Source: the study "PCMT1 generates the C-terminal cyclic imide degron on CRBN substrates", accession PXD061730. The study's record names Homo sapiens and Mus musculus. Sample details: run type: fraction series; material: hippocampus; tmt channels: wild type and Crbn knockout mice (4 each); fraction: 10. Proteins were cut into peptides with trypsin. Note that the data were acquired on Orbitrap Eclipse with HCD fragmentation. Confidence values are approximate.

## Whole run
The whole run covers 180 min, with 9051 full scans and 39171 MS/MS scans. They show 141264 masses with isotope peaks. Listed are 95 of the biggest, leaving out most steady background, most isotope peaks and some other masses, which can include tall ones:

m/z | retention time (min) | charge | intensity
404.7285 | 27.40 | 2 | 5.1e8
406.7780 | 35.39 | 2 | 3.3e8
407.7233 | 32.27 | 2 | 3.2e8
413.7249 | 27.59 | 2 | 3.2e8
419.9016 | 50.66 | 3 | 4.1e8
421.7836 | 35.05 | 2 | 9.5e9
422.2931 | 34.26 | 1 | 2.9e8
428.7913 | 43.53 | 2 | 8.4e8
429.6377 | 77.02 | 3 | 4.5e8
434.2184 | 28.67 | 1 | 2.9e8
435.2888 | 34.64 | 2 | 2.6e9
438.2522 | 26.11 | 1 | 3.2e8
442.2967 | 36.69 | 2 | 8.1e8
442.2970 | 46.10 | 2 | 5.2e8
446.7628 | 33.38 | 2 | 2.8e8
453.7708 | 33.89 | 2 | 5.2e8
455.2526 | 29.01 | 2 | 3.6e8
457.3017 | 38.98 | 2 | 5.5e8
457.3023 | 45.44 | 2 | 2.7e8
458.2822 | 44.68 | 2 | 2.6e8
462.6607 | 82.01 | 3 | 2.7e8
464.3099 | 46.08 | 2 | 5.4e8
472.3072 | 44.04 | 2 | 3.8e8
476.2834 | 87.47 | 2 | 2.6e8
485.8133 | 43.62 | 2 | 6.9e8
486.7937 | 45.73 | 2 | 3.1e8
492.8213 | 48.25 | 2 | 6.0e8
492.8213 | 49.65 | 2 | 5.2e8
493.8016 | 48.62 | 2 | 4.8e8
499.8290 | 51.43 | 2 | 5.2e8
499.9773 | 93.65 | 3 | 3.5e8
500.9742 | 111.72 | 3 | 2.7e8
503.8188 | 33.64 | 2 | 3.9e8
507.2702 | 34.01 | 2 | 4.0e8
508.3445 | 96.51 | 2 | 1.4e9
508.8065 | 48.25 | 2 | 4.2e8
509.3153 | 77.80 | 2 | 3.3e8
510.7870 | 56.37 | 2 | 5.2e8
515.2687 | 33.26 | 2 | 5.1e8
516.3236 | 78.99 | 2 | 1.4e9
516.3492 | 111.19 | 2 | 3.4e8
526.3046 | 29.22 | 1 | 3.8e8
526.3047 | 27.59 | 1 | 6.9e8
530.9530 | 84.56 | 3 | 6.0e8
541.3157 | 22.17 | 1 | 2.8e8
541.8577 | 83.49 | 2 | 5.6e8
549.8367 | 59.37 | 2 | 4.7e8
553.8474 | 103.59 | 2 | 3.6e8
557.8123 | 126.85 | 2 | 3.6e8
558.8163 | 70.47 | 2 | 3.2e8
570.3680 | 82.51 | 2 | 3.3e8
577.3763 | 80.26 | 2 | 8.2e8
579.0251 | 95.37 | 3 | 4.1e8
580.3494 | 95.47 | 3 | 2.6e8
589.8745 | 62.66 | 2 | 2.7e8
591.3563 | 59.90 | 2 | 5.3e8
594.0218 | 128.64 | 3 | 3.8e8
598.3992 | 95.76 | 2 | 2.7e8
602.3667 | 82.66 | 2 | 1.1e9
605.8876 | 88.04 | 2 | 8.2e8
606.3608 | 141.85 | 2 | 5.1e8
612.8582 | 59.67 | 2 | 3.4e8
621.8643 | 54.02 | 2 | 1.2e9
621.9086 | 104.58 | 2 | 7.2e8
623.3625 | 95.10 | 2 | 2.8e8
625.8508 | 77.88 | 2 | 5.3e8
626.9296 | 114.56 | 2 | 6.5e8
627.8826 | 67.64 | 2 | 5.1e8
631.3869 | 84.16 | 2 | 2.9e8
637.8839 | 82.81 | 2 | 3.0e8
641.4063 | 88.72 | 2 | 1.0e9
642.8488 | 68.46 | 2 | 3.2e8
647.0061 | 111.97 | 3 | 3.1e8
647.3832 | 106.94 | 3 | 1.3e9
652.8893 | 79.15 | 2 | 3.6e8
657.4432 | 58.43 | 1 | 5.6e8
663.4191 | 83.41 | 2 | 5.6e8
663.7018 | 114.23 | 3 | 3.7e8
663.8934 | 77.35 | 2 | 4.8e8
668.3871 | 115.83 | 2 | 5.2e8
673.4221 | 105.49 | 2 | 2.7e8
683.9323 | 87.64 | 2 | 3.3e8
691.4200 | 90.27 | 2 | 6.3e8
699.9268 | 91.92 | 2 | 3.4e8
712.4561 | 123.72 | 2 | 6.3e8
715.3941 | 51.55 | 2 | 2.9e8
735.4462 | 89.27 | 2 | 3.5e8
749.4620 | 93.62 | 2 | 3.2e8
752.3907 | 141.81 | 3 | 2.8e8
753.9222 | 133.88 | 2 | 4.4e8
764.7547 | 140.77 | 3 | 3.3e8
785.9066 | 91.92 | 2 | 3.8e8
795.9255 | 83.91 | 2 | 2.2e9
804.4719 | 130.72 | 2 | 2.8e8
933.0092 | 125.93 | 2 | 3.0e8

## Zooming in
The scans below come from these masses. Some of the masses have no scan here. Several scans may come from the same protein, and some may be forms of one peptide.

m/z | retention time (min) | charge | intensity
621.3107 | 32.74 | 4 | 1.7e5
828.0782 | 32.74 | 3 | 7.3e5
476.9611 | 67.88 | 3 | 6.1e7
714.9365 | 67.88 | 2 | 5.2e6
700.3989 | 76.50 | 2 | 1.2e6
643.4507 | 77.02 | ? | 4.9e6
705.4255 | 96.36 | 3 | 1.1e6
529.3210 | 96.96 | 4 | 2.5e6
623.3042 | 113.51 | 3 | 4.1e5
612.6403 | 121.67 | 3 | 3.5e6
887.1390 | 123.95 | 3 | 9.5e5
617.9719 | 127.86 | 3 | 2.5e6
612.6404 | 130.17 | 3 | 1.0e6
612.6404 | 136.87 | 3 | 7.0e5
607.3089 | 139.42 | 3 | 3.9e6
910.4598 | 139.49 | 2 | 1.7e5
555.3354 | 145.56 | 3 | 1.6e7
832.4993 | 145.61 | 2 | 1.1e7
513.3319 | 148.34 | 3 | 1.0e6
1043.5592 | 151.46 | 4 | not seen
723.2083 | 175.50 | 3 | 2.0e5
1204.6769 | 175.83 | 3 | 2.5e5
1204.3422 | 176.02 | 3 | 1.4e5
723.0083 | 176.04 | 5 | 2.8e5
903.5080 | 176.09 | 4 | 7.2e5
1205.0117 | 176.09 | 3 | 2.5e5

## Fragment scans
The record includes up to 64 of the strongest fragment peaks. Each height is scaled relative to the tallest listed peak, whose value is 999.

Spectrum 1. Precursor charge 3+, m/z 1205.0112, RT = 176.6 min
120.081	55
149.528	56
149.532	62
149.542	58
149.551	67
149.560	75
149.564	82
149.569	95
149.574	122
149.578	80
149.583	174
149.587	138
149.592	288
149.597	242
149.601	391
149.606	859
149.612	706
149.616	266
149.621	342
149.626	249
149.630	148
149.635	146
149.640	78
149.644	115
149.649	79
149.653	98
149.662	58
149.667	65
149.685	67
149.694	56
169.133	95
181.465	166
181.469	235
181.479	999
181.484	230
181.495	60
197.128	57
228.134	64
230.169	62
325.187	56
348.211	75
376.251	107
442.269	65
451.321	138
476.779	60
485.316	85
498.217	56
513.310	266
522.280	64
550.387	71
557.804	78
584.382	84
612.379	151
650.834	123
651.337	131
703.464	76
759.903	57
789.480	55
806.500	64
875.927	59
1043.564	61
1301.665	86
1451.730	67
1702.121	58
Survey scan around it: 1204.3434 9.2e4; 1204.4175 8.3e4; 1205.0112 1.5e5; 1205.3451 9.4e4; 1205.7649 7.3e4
Best match: [TMTpro]-AHVTLGC[Carbamidomethyl]AADVQPVQTGLDLLDILQQVK[TMTpro] isolated at M+2 (confidence 0.90)
Protein: 2',3'-cyclic-nucleotide 3'-phosphodiesterase (Cnp, P16330)
Fragment assignments: 451.32 is y1 | 550.39 is y2 | 806.50 is y4 | 376.25 is b1 | 513.31 is b2 | 612.38 is b3 | 442.27 is b6^2+ | 1043.56 is b7 | 522.28 is b7^2+ | 557.80 is b8^2+ | 650.83 is b10^2+ | 789.48 is y4-NH3 | 348.21 is b4-H2O^2+ | 485.32 is a2 | 584.38 is a3 | 651.34 is b10^2+ M+1

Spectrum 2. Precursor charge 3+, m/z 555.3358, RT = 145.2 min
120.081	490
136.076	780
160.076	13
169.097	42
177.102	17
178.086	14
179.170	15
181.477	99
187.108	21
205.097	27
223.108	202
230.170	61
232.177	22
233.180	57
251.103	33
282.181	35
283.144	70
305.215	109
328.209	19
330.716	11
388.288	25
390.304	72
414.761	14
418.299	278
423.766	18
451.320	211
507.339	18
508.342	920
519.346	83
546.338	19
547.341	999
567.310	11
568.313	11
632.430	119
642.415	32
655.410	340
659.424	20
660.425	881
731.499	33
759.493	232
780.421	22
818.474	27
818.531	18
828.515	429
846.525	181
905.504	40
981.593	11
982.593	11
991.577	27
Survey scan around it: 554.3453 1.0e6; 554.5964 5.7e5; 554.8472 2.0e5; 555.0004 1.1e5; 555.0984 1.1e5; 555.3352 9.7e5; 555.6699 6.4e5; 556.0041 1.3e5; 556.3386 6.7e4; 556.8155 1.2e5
Best match: [TMTpro]-LELVSYFGK[TMTpro] (confidence 0.99)
Protein: 2',3'-cyclic-nucleotide 3'-phosphodiesterase (Cnp, P16330)
Fragment assignments: 451.32 is y1 | 508.34 is y2 | 655.41 is y3 | 328.21 is y3^2+ | 818.47 is y4 | 905.50 is y5 | 418.30 is b1 | 547.34 is b2 | 660.43 is b3 | 759.49 is b4 | 846.53 is b5 | 642.42 is b3-H2O | 828.52 is b5-H2O | 991.58 is b6-H2O | 390.30 is a1 | 519.35 is a2 | 632.43 is a3 | 731.50 is a4 | 818.53 is a5 | 169.10 is internal VS-H2O | 177.10 is internal FG-CO | 187.11 is internal VS | 205.10 is internal FG | 223.11 is internal SY-CO | 251.10 is internal SY | 120.08 is Imm-F | 136.08 is Imm-Y | 305.22 is tag ion

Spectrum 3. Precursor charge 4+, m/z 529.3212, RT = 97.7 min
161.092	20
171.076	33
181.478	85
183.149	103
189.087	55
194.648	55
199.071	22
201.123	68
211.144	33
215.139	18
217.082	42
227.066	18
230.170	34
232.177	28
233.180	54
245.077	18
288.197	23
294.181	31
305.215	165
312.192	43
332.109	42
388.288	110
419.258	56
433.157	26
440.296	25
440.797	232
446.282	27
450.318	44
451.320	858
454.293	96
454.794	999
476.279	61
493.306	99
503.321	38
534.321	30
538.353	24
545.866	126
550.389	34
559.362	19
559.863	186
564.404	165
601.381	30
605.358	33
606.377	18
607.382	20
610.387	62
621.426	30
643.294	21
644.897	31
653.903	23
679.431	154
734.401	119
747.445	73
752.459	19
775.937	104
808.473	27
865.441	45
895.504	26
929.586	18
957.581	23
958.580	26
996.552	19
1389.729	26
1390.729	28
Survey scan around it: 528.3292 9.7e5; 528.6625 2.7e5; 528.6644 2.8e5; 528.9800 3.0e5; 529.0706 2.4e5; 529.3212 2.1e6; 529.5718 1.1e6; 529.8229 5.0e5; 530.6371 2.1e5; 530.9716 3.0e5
Best match: [TMTpro]-NGK[TMTpro]PITSEDIK[TMTpro] (confidence 0.99)
Protein: ATP-dependent 6-phosphofructokinase, muscle type (Pfkm, P47857)
Fragment assignments: 451.32 is y1 | 564.40 is y2 | 679.43 is y3 | 808.47 is y4 | 895.50 is y5 | 996.55 is y6 | 419.26 is b1 | 476.28 is b2 | 454.79 is b3^2+ | 503.32 is b4^2+ | 559.86 is b5^2+ | 610.39 is b6^2+ | 653.90 is b7^2+ | 775.94 is b9^2+ | 446.28 is b3-NH3^2+ | 601.38 is b6-H2O^2+ | 644.90 is b7-H2O^2+ | 161.09 is internal TS-CO | 171.08 is internal TS-H2O | 183.15 is internal PI-CO | 189.09 is internal TS | 199.07 is internal SE-H2O | 211.14 is internal PI | 215.14 is internal IT | 217.08 is internal SE | 227.07 is internal ED-H2O | 245.08 is internal ED | 294.18 is internal PIT-H2O | 312.19 is internal PIT | 332.11 is internal SED | 433.16 is internal TSED | 643.29 is internal PITSED | 305.22 is tag ion

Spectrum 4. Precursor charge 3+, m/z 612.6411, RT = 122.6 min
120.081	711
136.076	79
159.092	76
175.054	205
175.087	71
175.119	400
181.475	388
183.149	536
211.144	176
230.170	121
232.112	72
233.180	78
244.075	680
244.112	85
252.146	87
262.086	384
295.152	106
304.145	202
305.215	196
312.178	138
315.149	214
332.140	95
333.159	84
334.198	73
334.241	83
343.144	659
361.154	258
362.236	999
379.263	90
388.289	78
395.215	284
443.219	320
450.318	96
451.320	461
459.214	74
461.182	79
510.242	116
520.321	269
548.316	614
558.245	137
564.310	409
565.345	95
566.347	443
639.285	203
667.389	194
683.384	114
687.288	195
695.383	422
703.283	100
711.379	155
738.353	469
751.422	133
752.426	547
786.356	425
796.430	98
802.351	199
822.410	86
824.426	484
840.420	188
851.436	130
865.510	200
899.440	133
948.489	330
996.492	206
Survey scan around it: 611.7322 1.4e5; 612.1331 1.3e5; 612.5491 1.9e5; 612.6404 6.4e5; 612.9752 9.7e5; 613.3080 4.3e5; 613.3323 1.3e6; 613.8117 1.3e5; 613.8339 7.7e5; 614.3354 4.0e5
Best match: [TMTpro]-GW[Oxidation]FEPIVEDMHR (confidence 0.98)
Protein: Apolipoprotein E (Apoe, P08226)
Fragment assignments: 175.12 is y1 | 312.18 is y2 | 443.22 is y3 | 558.25 is y4 | 687.29 is y5 | 786.36 is y6 | 899.44 is y7 | 996.49 is y8 | 362.24 is b1 | 564.31 is b2 | 711.38 is b3 | 840.42 is b4 | 295.15 is y2-NH3 | 822.41 is b4-H2O | 334.24 is a1 | 683.38 is a3 | 120.08 is Imm-F | 159.09 is Imm-W | 305.22 is tag ion

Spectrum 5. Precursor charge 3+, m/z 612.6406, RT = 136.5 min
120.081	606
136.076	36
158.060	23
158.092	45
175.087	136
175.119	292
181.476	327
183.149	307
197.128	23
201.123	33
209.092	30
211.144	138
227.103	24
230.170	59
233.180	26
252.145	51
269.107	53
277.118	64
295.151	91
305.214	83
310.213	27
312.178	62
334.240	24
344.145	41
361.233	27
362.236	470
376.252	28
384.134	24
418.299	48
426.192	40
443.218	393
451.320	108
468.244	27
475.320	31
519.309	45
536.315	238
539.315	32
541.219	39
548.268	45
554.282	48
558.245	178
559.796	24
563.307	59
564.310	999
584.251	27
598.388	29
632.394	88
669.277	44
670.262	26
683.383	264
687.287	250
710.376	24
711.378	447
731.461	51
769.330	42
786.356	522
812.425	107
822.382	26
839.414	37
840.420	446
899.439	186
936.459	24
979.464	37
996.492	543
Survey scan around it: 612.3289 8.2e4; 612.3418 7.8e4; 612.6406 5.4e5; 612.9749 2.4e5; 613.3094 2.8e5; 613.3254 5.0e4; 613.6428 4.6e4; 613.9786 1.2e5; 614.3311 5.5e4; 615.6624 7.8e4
The same precursor as scan 4, but 14 min later. Recurring here: that scan's y1, y2, y3, y4, y5, y6, y7 and y8.
Best match: [TMTpro]-GW[Oxidation]FEPIVEDMHR (confidence 0.90)
Protein: Apolipoprotein E (Apoe, P08226)
Fragment assignments: 175.12 is y1 | 312.18 is y2 | 443.22 is y3 | 558.25 is y4 | 687.29 is y5 | 344.15 is y5^2+ | 786.36 is y6 | 899.44 is y7 | 996.49 is y8 | 362.24 is b1 | 564.31 is b2 | 711.38 is b3 | 840.42 is b4 | 158.09 is y1-NH3 | 295.15 is y2-NH3 | 426.19 is y3-NH3 | 541.22 is y4-NH3 | 669.28 is y5-H2O | 670.26 is y5-NH3 | 769.33 is y6-NH3 | 979.46 is y8-NH3 | 334.24 is a1 | 536.32 is a2 | 683.38 is a3 | 812.43 is a4 | 183.15 is internal PI-CO | 209.09 is internal EP-H2O | 211.14 is internal PI | 227.10 is internal EP | 269.11 is internal MH | 277.12 is internal FE | 310.21 is internal PIV | 384.13 is internal DMH | 554.28 is internal PIVED | 120.08 is Imm-F | 305.21 is tag ion

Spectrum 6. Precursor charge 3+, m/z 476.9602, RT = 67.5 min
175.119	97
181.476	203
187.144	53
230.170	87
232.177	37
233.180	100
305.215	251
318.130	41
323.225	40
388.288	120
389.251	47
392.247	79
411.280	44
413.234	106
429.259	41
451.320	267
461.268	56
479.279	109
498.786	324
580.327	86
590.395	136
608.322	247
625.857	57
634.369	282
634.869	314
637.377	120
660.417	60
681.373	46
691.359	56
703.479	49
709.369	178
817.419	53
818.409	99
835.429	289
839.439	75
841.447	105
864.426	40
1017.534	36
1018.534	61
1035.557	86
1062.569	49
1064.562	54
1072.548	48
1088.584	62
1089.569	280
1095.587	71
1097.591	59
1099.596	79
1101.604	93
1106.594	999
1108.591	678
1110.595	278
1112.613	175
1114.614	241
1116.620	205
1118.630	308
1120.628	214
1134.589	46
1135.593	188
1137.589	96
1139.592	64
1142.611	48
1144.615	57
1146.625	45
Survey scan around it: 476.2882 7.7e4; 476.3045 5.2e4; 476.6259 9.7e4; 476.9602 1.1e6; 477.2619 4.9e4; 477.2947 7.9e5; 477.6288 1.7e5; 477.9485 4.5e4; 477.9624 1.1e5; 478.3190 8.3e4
Best match: [TMTpro]-SSETLRK[TMTpro] (confidence 0.90)
Protein: 2',3'-cyclic-nucleotide 3'-phosphodiesterase (Cnp, P16330)
Fragment assignments: 451.32 is y1 | 411.28 is y4^2+ | 392.25 is b1 | 479.28 is b2 | 608.32 is b3 | 709.37 is b4 | 590.40 is y2-NH3 | 703.48 is y3-NH3 | 461.27 is b2-H2O | 691.36 is b4-H2O | 580.33 is a3 | 681.37 is a4 | 305.22 is tag ion

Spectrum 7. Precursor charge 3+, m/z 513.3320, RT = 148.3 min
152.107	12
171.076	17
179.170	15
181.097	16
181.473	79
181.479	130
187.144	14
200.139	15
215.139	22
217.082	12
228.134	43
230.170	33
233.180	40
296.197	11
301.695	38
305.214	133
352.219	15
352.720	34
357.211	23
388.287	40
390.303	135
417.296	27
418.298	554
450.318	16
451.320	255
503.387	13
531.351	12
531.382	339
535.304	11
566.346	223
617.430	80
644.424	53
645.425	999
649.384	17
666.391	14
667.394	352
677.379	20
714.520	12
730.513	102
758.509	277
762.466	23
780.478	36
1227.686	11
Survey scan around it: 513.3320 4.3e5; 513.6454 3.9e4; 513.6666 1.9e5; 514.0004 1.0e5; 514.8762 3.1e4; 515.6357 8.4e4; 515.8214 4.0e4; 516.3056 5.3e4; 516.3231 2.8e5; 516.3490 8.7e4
Best match: [TMTpro]-IINLLTDK[TMTpro] (confidence 0.65) or [TMTpro]-IINILTDK[TMTpro] (confidence 0.30)
Protein: Lipopolysaccharide-responsive and beige-like anchor protein (Lrba, Q9ESE1)
Fragment assignments for the first candidate: 451.32 is y1 | 566.35 is y2 | 667.39 is y3 | 780.48 is y4 | 418.30 is b1 | 531.38 is b2 | 645.43 is b3 | 758.51 is b4 | 649.38 is y3-H2O | 762.47 is y4-H2O | 390.30 is a1 | 503.39 is a2 | 617.43 is a3 | 730.51 is a4 | 187.14 is internal LT-CO | 200.14 is internal IN-CO | 215.14 is internal LT | 217.08 is internal TD | 228.13 is internal IN | 305.21 is tag ion

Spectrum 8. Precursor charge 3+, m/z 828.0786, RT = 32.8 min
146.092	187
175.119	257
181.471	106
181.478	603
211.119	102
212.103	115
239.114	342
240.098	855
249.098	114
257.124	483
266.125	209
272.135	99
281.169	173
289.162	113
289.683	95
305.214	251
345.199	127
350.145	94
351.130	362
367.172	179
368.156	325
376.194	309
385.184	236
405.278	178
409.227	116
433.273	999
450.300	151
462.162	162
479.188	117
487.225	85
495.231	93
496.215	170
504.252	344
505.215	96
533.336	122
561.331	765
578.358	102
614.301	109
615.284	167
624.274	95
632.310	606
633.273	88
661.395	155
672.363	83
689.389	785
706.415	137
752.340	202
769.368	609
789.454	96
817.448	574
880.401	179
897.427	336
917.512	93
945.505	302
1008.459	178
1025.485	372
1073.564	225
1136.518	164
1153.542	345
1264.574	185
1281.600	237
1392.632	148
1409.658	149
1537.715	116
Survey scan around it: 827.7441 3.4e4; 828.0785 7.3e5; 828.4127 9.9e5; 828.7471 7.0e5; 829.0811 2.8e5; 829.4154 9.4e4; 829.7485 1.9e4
Best match: [TMTpro]-QQQQQQQQQQQHQQSNR (confidence 0.99)
Protein: GRB10-interacting GYF protein 2 (Gigyf2, Q6Y7W8)
Fragment assignments: 175.12 is y1 | 289.16 is y2 | 376.19 is y3 | 504.25 is y4 | 632.31 is y5 | 769.37 is y6 | 385.18 is y6^2+ | 897.43 is y7 | 1025.49 is y8 | 1153.54 is y9 | 1281.60 is y10 | 1409.66 is y11 | 1537.72 is y12 | 433.27 is b1 | 561.33 is b2 | 689.39 is b3 | 817.45 is b4 | 945.51 is b5 | 1073.56 is b6 | 272.14 is y2-NH3 | 487.23 is y4-NH3 | 614.30 is y5-H2O | 615.28 is y5-NH3 | 752.34 is y6-NH3 | 880.40 is y7-NH3 | 1008.46 is y8-NH3 | 1136.52 is y9-NH3 | 1264.57 is y10-NH3 | 1392.63 is y11-NH3 | 672.36 is b3-NH3 | 405.28 is a1 | 533.34 is a2 | 661.40 is a3 | 789.45 is a4 | 917.51 is a5 | 257.12 is internal QQ | 266.13 is internal QH | 305.21 is tag ion

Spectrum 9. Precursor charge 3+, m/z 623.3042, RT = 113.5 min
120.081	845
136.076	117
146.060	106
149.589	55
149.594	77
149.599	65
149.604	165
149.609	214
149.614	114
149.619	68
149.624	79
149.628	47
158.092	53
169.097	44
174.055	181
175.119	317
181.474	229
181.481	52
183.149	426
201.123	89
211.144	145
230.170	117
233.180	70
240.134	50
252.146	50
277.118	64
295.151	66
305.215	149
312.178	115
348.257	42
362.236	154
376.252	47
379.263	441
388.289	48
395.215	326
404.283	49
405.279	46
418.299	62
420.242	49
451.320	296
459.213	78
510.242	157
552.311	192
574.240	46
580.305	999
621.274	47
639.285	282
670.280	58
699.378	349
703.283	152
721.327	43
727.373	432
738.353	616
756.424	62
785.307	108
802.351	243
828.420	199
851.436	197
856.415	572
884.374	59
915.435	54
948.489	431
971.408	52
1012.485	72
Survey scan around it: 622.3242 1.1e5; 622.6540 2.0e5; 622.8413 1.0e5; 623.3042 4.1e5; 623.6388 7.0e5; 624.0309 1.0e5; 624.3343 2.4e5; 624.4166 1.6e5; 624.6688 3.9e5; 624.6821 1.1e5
Against scan 4, this peptide measures about 31.99 Da heavier. The peaks in common include that scan's b1, y1 and y2.
Best match: [TMTpro]-GW[Dioxidation]FEPIVEDM[Oxidation]HR (confidence 0.90)
Protein: Apolipoprotein E (Apoe, P08226)
Fragment assignments: 175.12 is y1 | 312.18 is y2 | 459.21 is y3 | 574.24 is y4 | 703.28 is y5 | 802.35 is y6 | 915.44 is y7 | 1012.49 is y8 | 362.24 is b1 | 580.31 is b2 | 727.37 is b3 | 856.42 is b4 | 158.09 is y1-NH3 | 295.15 is y2-NH3 | 395.22 is y3-CH4SO | 510.24 is y4-CH4SO | 639.29 is y5-CH4SO | 738.35 is y6-CH4SO | 851.44 is y7-CH4SO | 948.49 is y8-CH4SO | 552.31 is a2 | 699.38 is a3 | 828.42 is a4 | 183.15 is internal PI-CO | 211.14 is internal PI | 277.12 is internal FE | 120.08 is Imm-F | 305.22 is tag ion

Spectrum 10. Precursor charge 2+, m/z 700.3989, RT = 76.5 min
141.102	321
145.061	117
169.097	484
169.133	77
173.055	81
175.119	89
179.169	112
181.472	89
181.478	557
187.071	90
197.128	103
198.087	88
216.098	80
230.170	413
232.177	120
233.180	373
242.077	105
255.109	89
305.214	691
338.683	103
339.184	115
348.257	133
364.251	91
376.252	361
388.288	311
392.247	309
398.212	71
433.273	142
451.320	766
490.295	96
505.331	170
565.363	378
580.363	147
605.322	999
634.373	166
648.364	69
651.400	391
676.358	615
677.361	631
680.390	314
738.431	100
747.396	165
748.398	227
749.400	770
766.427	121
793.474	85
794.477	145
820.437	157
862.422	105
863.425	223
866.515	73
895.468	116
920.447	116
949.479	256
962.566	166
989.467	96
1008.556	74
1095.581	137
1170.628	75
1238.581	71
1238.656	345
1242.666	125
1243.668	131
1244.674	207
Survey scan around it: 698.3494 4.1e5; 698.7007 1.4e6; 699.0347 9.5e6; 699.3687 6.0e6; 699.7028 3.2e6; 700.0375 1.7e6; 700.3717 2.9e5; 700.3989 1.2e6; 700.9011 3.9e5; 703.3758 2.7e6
Best match: [TMTpro]-SLEDAEK[TMTpro] (confidence 0.99)
Protein: Intraflagellar transport protein 46 homolog (Ift46, Q9DB07)
Fragment assignments: 451.32 is y1 | 580.36 is y2 | 651.40 is y3 | 766.43 is y4 | 895.47 is y5 | 1008.56 is y6 | 392.25 is b1 | 505.33 is b2 | 634.37 is b3 | 749.40 is b4 | 820.44 is b5 | 949.48 is b6 | 364.25 is a1 | 305.21 is tag ion
Likely interfering peptide: [TMTpro]-AGGDAADGSQPALDNK[TMTpro] (3+), giving 433.27 is b2 | 490.30 is b3 | 565.36 is y2 | 605.32 is b4 | 676.36 is b5 | 680.39 is y3 | 747.40 is b6 | 793.47 is y4 | 862.42 is b7

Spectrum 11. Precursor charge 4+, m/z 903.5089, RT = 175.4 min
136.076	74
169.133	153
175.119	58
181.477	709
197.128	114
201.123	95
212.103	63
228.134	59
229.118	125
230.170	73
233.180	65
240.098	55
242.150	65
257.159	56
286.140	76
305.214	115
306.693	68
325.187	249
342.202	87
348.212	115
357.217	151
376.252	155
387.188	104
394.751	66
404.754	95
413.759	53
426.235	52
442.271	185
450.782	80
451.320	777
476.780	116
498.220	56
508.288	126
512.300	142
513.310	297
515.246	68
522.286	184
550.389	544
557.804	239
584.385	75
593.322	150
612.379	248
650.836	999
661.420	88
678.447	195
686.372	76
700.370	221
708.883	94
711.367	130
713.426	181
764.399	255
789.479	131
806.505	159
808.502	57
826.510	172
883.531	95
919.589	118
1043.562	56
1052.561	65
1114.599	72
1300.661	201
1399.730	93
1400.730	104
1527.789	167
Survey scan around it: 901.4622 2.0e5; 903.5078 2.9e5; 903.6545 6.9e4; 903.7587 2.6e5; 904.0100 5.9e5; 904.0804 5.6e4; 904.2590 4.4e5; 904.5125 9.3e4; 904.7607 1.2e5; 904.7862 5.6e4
Best match: [TMTpro]-AHVTLGC[Carbamidomethyl]AADVQPVQTGLDLLDILQQVK[TMTpro] (confidence 0.99)
Protein: 2',3'-cyclic-nucleotide 3'-phosphodiesterase (Cnp, P16330)
Fragment assignments: 451.32 is y1 | 550.39 is y2 | 678.45 is y3 | 806.51 is y4 | 919.59 is y5 | 376.25 is b1 | 513.31 is b2 | 257.16 is b2^2+ | 612.38 is b3 | 306.69 is b3^2+ | 713.43 is b4 | 357.22 is b4^2+ | 826.51 is b5 | 413.76 is b5^2+ | 883.53 is b6 | 442.27 is b6^2+ | 1043.56 is b7 | 522.29 is b7^2+ | 1114.60 is b8 | 557.80 is b8^2+ | 593.32 is b9^2+ | 1300.66 is b10 | 650.84 is b10^2+ | 1399.73 is b11 | 700.37 is b11^2+ | 1527.79 is b12 | 764.40 is b12^2+ | 661.42 is y3-NH3 | 789.48 is y4-NH3 | 348.21 is b4-H2O^2+ | 808.50 is b5-H2O | 404.75 is b5-H2O^2+ | 584.39 is a3 | 169.13 is internal PV-CO | 197.13 is internal PV | 201.12 is internal VT | 228.13 is internal VQ | 229.12 is internal LD | 242.15 is internal LQ | 286.14 is internal ADV | 325.19 is internal VQP | 342.20 is internal LDL | 387.19 is internal TGLD | 426.24 is internal PVQT | 305.21 is tag ion | 1400.73 is b11 M+1

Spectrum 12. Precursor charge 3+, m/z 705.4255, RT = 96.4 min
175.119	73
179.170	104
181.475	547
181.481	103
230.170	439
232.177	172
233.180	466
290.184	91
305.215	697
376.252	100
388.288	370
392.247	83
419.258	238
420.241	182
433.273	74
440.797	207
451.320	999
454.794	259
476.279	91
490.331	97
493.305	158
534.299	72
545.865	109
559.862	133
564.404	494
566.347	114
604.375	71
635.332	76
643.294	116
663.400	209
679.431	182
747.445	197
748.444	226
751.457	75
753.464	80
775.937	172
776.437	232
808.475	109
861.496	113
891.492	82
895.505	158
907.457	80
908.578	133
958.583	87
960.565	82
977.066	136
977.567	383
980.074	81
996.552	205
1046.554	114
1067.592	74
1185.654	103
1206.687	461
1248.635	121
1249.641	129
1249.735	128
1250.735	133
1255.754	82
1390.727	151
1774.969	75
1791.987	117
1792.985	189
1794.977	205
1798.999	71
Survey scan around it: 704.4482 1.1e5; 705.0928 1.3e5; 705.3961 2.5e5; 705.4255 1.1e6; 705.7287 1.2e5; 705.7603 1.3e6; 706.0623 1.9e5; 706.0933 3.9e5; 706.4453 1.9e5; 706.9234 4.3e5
The same neutral mass as scan 3, in a different charge state. Shared peaks include scan 3's b5^2+, b9^2+, y1, y2, y3, y4, y5 and y6.
Best match: [TMTpro]-NGK[TMTpro]PITSEDIK[TMTpro] (confidence 0.99)
Protein: ATP-dependent 6-phosphofructokinase, muscle type (Pfkm, P47857)
Fragment assignments: 451.32 is y1 | 564.40 is y2 | 679.43 is y3 | 808.48 is y4 | 895.51 is y5 | 996.55 is y6 | 1206.69 is y8 | 419.26 is b1 | 476.28 is b2 | 908.58 is b3 | 454.79 is b3^2+ | 559.86 is b5^2+ | 775.94 is b9^2+ | 643.29 is internal PITSED | 305.22 is tag ion | 776.44 is b9^2+ M+1

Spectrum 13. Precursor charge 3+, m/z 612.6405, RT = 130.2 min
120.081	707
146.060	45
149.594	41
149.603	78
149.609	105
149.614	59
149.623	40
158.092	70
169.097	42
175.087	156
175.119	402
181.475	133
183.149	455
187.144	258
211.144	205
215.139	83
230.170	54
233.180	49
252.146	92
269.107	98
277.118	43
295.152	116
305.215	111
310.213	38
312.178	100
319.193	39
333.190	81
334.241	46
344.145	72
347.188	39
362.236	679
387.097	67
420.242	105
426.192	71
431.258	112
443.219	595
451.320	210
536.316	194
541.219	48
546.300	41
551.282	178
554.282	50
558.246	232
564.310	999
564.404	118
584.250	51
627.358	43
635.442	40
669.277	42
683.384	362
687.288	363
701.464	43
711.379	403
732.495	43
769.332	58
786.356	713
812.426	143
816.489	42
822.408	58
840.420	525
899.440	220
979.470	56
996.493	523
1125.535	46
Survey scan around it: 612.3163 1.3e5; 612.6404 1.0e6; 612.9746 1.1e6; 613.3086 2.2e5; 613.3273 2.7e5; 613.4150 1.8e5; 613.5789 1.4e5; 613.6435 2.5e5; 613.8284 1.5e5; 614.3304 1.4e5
The same precursor as scan 5, but 6 min earlier. The peaks in common include that scan's y2, y3, y4, y5, y5^2+, y6, y7 and y8.
Best match: [TMTpro]-GW[Oxidation]FEPIVEDMHR (confidence 0.90)
Protein: Apolipoprotein E (Apoe, P08226)
Fragment assignments: 175.12 is y1 | 312.18 is y2 | 443.22 is y3 | 558.25 is y4 | 687.29 is y5 | 344.15 is y5^2+ | 786.36 is y6 | 899.44 is y7 | 996.49 is y8 | 1125.54 is y9 | 362.24 is b1 | 564.31 is b2 | 711.38 is b3 | 840.42 is b4 | 158.09 is y1-NH3 | 295.15 is y2-NH3 | 426.19 is y3-NH3 | 541.22 is y4-NH3 | 669.28 is y5-H2O | 769.33 is y6-NH3 | 979.47 is y8-NH3 | 546.30 is b2-H2O | 822.41 is b4-H2O | 334.24 is a1 | 536.32 is a2 | 683.38 is a3 | 812.43 is a4 | 183.15 is internal PI-CO | 211.14 is internal PI | 269.11 is internal MH | 277.12 is internal FE | 310.21 is internal PIV | 554.28 is internal PIVED | 120.08 is Imm-F | 305.22 is tag ion

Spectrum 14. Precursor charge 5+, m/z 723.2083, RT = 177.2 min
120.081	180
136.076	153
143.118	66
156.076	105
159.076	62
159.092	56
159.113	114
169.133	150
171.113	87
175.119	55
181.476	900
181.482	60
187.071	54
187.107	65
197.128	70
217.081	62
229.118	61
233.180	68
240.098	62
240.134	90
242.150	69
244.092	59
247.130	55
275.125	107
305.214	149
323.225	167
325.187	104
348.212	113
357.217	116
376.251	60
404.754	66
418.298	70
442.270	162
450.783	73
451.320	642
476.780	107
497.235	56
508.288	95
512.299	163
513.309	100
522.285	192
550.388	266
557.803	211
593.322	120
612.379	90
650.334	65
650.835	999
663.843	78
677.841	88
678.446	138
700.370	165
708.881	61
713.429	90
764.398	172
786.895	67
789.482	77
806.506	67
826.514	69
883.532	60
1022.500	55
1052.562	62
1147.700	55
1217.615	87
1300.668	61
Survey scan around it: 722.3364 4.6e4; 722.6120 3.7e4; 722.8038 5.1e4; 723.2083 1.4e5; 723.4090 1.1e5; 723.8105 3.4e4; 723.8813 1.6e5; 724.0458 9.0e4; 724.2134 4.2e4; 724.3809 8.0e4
Best match: [TMTpro]-AHVTLGC[Carbamidomethyl]AADVQPVQTGLDLLDILQQVK[TMTpro] isolated at M+1 (confidence 0.99)
Protein: 2',3'-cyclic-nucleotide 3'-phosphodiesterase (Cnp, P16330)
Fragment assignments: 451.32 is y1 | 550.39 is y2 | 678.45 is y3 | 806.51 is y4 | 1147.70 is y7 | 376.25 is b1 | 513.31 is b2 | 612.38 is b3 | 713.43 is b4 | 357.22 is b4^2+ | 826.51 is b5 | 883.53 is b6 | 442.27 is b6^2+ | 522.29 is b7^2+ | 557.80 is b8^2+ | 593.32 is b9^2+ | 1300.67 is b10 | 650.84 is b10^2+ | 700.37 is b11^2+ | 764.40 is b12^2+ | 789.48 is y4-NH3 | 348.21 is b4-H2O^2+ | 404.75 is b5-H2O^2+ | 143.12 is internal LG-CO | 159.08 is internal TG | 169.13 is internal PV-CO | 171.11 is internal LG | 187.07 is internal AD | 197.13 is internal PV | 229.12 is internal LD | 242.15 is internal LQ | 325.19 is internal VQP | 305.21 is tag ion

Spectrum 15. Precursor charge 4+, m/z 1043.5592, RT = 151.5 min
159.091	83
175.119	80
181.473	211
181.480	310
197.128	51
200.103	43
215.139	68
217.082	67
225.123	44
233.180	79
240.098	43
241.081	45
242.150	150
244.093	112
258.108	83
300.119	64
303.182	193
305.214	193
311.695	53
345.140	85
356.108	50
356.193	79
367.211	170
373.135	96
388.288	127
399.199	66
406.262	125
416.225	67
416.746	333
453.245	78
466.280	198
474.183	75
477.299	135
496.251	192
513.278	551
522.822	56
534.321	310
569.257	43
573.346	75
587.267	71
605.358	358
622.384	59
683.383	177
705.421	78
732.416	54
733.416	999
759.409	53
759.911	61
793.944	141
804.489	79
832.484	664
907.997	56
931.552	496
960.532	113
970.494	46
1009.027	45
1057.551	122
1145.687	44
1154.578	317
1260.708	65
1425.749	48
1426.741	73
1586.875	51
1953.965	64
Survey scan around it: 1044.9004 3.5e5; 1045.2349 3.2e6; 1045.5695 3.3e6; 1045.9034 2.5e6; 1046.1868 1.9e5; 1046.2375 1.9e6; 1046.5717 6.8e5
Best match: [TMTpro]-TAGAQVVLTDQELQLWPSDLDK[TMTpro]PSASEGLPPGSR (confidence 0.99)
Protein: 2',3'-cyclic-nucleotide 3'-phosphodiesterase (Cnp, P16330)
Fragment assignments: 175.12 is y1 | 416.23 is y4 | 513.28 is y5 | 683.38 is y7 | 970.49 is y10 | 1154.58 is y12 | 1586.88 is y13 | 793.94 is y13^2+ | 908.00 is y15^2+ | 1009.03 is y17^2+ | 1057.55 is y18^2+ | 406.26 is b1 | 477.30 is b2 | 534.32 is b3 | 605.36 is b4 | 733.42 is b5 | 832.48 is b6 | 931.55 is b7 | 1145.69 is b9 | 1260.71 is b10 | 399.20 is y4-NH3 | 200.10 is y4-NH3^2+ | 496.25 is y5-NH3 | 705.42 is a5 | 804.49 is a6 | 197.13 is internal LT-H2O | 215.14 is internal LT | 217.08 is internal TD | 240.10 is internal QE-H2O | 242.15 is internal LQ | 244.09 is internal DQ | 258.11 is internal QE | 300.12 is internal PSD | 345.14 is internal TDQ | 356.19 is internal GAQV | 373.14 is internal DQE | 474.18 is internal TDQE | 732.42 is internal DK[TMTpro]PS | 960.53 is internal PSDLDK[TMTpro] | 159.09 is Imm-W | 305.21 is tag ion

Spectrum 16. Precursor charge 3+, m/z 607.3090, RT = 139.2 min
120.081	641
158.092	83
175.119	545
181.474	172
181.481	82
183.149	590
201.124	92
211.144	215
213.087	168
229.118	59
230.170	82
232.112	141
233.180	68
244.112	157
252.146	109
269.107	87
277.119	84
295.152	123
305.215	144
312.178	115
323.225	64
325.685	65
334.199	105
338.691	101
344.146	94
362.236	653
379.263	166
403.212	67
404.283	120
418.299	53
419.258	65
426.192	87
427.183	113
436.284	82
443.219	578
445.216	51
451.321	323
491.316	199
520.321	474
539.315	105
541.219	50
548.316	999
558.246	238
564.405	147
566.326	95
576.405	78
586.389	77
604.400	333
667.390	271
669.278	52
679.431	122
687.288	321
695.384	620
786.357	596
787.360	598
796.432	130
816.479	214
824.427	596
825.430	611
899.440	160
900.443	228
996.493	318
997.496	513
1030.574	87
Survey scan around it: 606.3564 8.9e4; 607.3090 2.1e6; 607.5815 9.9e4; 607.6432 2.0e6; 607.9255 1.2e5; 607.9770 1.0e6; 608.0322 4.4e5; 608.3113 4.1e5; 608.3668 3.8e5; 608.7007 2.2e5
Against scan 13, this peptide measures about 15.99 Da lighter. Recurring here: scan 13's y2, y3, y4, y5, y5^2+, y6, y7 and y8. Shifted by that mass: that scan's b2 to 548.32, b3 to 695.38, b4 to 824.43.
Best match: [TMTpro]-GWFEPIVEDMHR (confidence 0.99)
Protein: Apolipoprotein E (Apoe, P08226)
Fragment assignments: 175.12 is y1 | 312.18 is y2 | 443.22 is y3 | 558.25 is y4 | 687.29 is y5 | 344.15 is y5^2+ | 786.36 is y6 | 899.44 is y7 | 996.49 is y8 | 362.24 is b1 | 548.32 is b2 | 695.38 is b3 | 824.43 is b4 | 158.09 is y1-NH3 | 295.15 is y2-NH3 | 426.19 is y3-NH3 | 541.22 is y4-NH3 | 669.28 is y5-H2O | 520.32 is a2 | 667.39 is a3 | 796.43 is a4 | 183.15 is internal PI-CO | 201.12 is internal VE-CO | 211.14 is internal PI | 229.12 is internal VE | 269.11 is internal MH | 277.12 is internal FE | 120.08 is Imm-F | 305.22 is tag ion | 787.36 is y6 M+1 | 825.43 is b4 M+1

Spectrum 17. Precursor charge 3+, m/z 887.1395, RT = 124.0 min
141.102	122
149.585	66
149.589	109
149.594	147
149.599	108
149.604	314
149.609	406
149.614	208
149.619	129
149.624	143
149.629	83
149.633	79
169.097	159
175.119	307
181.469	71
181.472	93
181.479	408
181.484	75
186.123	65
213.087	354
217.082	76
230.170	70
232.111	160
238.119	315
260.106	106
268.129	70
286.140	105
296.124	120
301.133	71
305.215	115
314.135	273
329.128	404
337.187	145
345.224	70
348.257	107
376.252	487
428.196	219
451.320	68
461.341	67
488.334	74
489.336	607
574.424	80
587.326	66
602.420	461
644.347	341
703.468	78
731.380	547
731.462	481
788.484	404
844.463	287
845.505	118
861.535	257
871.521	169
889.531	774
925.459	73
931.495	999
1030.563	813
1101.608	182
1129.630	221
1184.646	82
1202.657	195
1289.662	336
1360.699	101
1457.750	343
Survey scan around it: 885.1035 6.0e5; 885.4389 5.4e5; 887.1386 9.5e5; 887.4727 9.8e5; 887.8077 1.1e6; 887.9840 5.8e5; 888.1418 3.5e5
Best match: [TMTpro]-ALLEGTPDTPAC[Carbamidomethyl]VVSLSGNQAVR (confidence 0.99)
Protein: ATP-dependent 6-phosphofructokinase, muscle type (Pfkm, P47857)
Fragment assignments: 175.12 is y1 | 345.22 is y3 | 587.33 is y5 | 644.35 is y6 | 731.38 is y7 | 844.46 is y8 | 931.50 is y9 | 1030.56 is y10 | 1129.63 is y11 | 1289.66 is y12 | 1360.70 is y13 | 1457.75 is y14 | 376.25 is b1 | 489.34 is b2 | 602.42 is b3 | 731.46 is b4 | 788.48 is b5 | 889.53 is b6 | 1101.61 is b8 | 1202.66 is b9 | 871.52 is b6-H2O | 1184.65 is b9-H2O | 348.26 is a1 | 461.34 is a2 | 574.42 is a3 | 703.47 is a4 | 861.54 is a6 | 141.10 is internal PA-CO | 169.10 is internal PA | 213.09 is internal PD | 217.08 is internal DT | 232.11 is internal C[Carbamidomethyl]V-CO | 260.11 is internal C[Carbamidomethyl]V | 296.12 is internal TPD-H2O | 314.14 is internal TPD | 329.13 is internal PAC[Carbamidomethyl] | 428.20 is internal PAC[Carbamidomethyl]V | 305.22 is tag ion

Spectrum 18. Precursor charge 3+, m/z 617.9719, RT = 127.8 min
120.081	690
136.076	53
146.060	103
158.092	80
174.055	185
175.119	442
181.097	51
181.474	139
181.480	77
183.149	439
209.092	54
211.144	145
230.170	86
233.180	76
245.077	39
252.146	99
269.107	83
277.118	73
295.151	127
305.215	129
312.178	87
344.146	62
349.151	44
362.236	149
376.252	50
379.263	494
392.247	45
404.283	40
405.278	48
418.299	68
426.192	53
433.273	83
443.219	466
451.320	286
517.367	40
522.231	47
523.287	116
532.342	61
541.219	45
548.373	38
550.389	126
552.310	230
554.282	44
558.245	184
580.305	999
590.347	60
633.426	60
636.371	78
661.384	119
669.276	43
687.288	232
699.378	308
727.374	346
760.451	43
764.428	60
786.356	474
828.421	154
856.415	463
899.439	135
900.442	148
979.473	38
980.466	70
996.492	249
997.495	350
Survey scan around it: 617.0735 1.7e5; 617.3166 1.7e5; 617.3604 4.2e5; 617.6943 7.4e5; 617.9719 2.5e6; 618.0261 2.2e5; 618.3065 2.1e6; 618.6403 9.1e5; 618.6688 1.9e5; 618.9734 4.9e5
Against scan 9, the neutral mass is about 16.00 Da lighter. Shared peaks include that scan's b1, b2, b3, b4, y1 and y2. Moved by the same mass: scan 9's y3 to 443.22, y4 to 558.25, y5 to 687.29, y6 to 786.36, y7 to 899.44.
Best match: [TMTpro]-GW[Dioxidation]FEPIVEDMHR (confidence 0.90)
Protein: Apolipoprotein E (Apoe, P08226)
Fragment assignments: 175.12 is y1 | 312.18 is y2 | 443.22 is y3 | 558.25 is y4 | 687.29 is y5 | 344.15 is y5^2+ | 786.36 is y6 | 899.44 is y7 | 996.49 is y8 | 362.24 is b1 | 580.31 is b2 | 727.37 is b3 | 856.42 is b4 | 158.09 is y1-NH3 | 295.15 is y2-NH3 | 426.19 is y3-NH3 | 541.22 is y4-NH3 | 669.28 is y5-H2O | 979.47 is y8-NH3 | 552.31 is a2 | 699.38 is a3 | 828.42 is a4 | 183.15 is internal PI-CO | 211.14 is internal PI | 245.08 is internal ED | 269.11 is internal MH | 277.12 is internal FE | 554.28 is internal PIVED | 120.08 is Imm-F | 305.22 is tag ion | 900.44 is y7 M+1

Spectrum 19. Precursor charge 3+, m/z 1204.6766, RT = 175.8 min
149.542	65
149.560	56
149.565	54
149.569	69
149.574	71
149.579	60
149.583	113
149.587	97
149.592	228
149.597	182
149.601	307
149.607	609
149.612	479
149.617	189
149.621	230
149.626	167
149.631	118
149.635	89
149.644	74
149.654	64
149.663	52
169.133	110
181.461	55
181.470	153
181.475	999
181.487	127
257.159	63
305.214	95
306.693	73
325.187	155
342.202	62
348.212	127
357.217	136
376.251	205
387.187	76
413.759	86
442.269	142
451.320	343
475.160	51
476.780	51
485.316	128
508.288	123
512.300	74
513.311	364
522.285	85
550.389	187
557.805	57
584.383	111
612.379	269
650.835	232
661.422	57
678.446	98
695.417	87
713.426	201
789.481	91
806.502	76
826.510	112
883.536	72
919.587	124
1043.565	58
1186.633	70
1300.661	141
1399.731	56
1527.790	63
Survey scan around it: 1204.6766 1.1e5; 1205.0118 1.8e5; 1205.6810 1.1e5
Best match: [TMTpro]-AHVTLGC[Carbamidomethyl]AADVQPVQTGLDLLDILQQVK[TMTpro] isolated at M+1 (confidence 0.99)
Protein: 2',3'-cyclic-nucleotide 3'-phosphodiesterase (Cnp, P16330)
Fragment assignments: 451.32 is y1 | 550.39 is y2 | 678.45 is y3 | 806.50 is y4 | 919.59 is y5 | 376.25 is b1 | 513.31 is b2 | 257.16 is b2^2+ | 612.38 is b3 | 306.69 is b3^2+ | 713.43 is b4 | 357.22 is b4^2+ | 826.51 is b5 | 413.76 is b5^2+ | 883.54 is b6 | 442.27 is b6^2+ | 1043.57 is b7 | 522.29 is b7^2+ | 557.81 is b8^2+ | 1300.66 is b10 | 650.84 is b10^2+ | 1399.73 is b11 | 1527.79 is b12 | 661.42 is y3-NH3 | 789.48 is y4-NH3 | 695.42 is b4-H2O | 348.21 is b4-H2O^2+ | 485.32 is a2 | 584.38 is a3 | 325.19 is internal VQP | 342.20 is internal LDL | 387.19 is internal TGLD | 305.21 is tag ion

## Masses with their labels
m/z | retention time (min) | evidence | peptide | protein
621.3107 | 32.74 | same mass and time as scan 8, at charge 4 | [TMTpro]-QQQQQQQQQQQHQQSNR | Gigyf2
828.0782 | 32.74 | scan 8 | [TMTpro]-QQQQQQQQQQQHQQSNR | Gigyf2
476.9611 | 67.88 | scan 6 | [TMTpro]-SSETLRK[TMTpro] | Cnp
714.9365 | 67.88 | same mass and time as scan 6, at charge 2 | [TMTpro]-SSETLRK[TMTpro] | Cnp
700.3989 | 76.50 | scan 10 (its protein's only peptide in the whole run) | [TMTpro]-SLEDAEK[TMTpro] | Ift46 (rests on one peptide)
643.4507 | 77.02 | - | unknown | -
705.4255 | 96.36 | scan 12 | [TMTpro]-NGK[TMTpro]PITSEDIK[TMTpro] | Pfkm
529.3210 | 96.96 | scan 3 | [TMTpro]-NGK[TMTpro]PITSEDIK[TMTpro] | Pfkm
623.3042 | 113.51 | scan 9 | [TMTpro]-GW[Dioxidation]FEPIVEDM[Oxidation]HR | Apoe
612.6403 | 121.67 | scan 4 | [TMTpro]-GW[Oxidation]FEPIVEDMHR | Apoe
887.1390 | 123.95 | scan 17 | [TMTpro]-ALLEGTPDTPAC[Carbamidomethyl]VVSLSGNQAVR | Pfkm
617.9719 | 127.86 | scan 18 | [TMTpro]-GW[Dioxidation]FEPIVEDMHR | Apoe
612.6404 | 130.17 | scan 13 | [TMTpro]-GW[Oxidation]FEPIVEDMHR | Apoe
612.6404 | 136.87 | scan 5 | [TMTpro]-GW[Oxidation]FEPIVEDMHR | Apoe
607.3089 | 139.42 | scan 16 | [TMTpro]-GWFEPIVEDMHR | Apoe
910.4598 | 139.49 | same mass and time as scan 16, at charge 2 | [TMTpro]-GWFEPIVEDMHR | Apoe
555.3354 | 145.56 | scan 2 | [TMTpro]-LELVSYFGK[TMTpro] | Cnp
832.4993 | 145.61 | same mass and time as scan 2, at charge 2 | [TMTpro]-LELVSYFGK[TMTpro] | Cnp
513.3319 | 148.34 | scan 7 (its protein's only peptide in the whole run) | [TMTpro]-IINLLTDK[TMTpro] (I or L uncertain) | Lrba (rests on one peptide)
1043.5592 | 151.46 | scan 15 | [TMTpro]-TAGAQVVLTDQELQLWPSDLDK[TMTpro]PSASEGLPPGSR | Cnp
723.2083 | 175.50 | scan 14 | [TMTpro]-AHVTLGC[Carbamidomethyl]AADVQPVQTGLDLLDILQQVK[TMTpro] isolated at M+1 | Cnp
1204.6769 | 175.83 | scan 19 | [TMTpro]-AHVTLGC[Carbamidomethyl]AADVQPVQTGLDLLDILQQVK[TMTpro] isolated at M+1 | Cnp
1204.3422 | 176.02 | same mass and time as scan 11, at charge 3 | [TMTpro]-AHVTLGC[Carbamidomethyl]AADVQPVQTGLDLLDILQQVK[TMTpro] | Cnp
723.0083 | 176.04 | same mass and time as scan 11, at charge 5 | [TMTpro]-AHVTLGC[Carbamidomethyl]AADVQPVQTGLDLLDILQQVK[TMTpro] | Cnp
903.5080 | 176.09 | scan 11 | [TMTpro]-AHVTLGC[Carbamidomethyl]AADVQPVQTGLDLLDILQQVK[TMTpro] | Cnp
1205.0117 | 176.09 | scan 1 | [TMTpro]-AHVTLGC[Carbamidomethyl]AADVQPVQTGLDLLDILQQVK[TMTpro] isolated at M+2 | Cnp

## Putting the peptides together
- Scans 1, 2, 6, 11, 14, 15 and 19: 4 peptides of 2',3'-cyclic-nucleotide 3'-phosphodiesterase (Cnp, P16330). These scans cover residues 197-203, 235-243 and 294-355 of its 420 residues.
- Scans 3, 12 and 17: 2 peptides of ATP-dependent 6-phosphofructokinase, muscle type (Pfkm, P47857). These scans cover residues 270-280 and 323-345 of its 780 residues.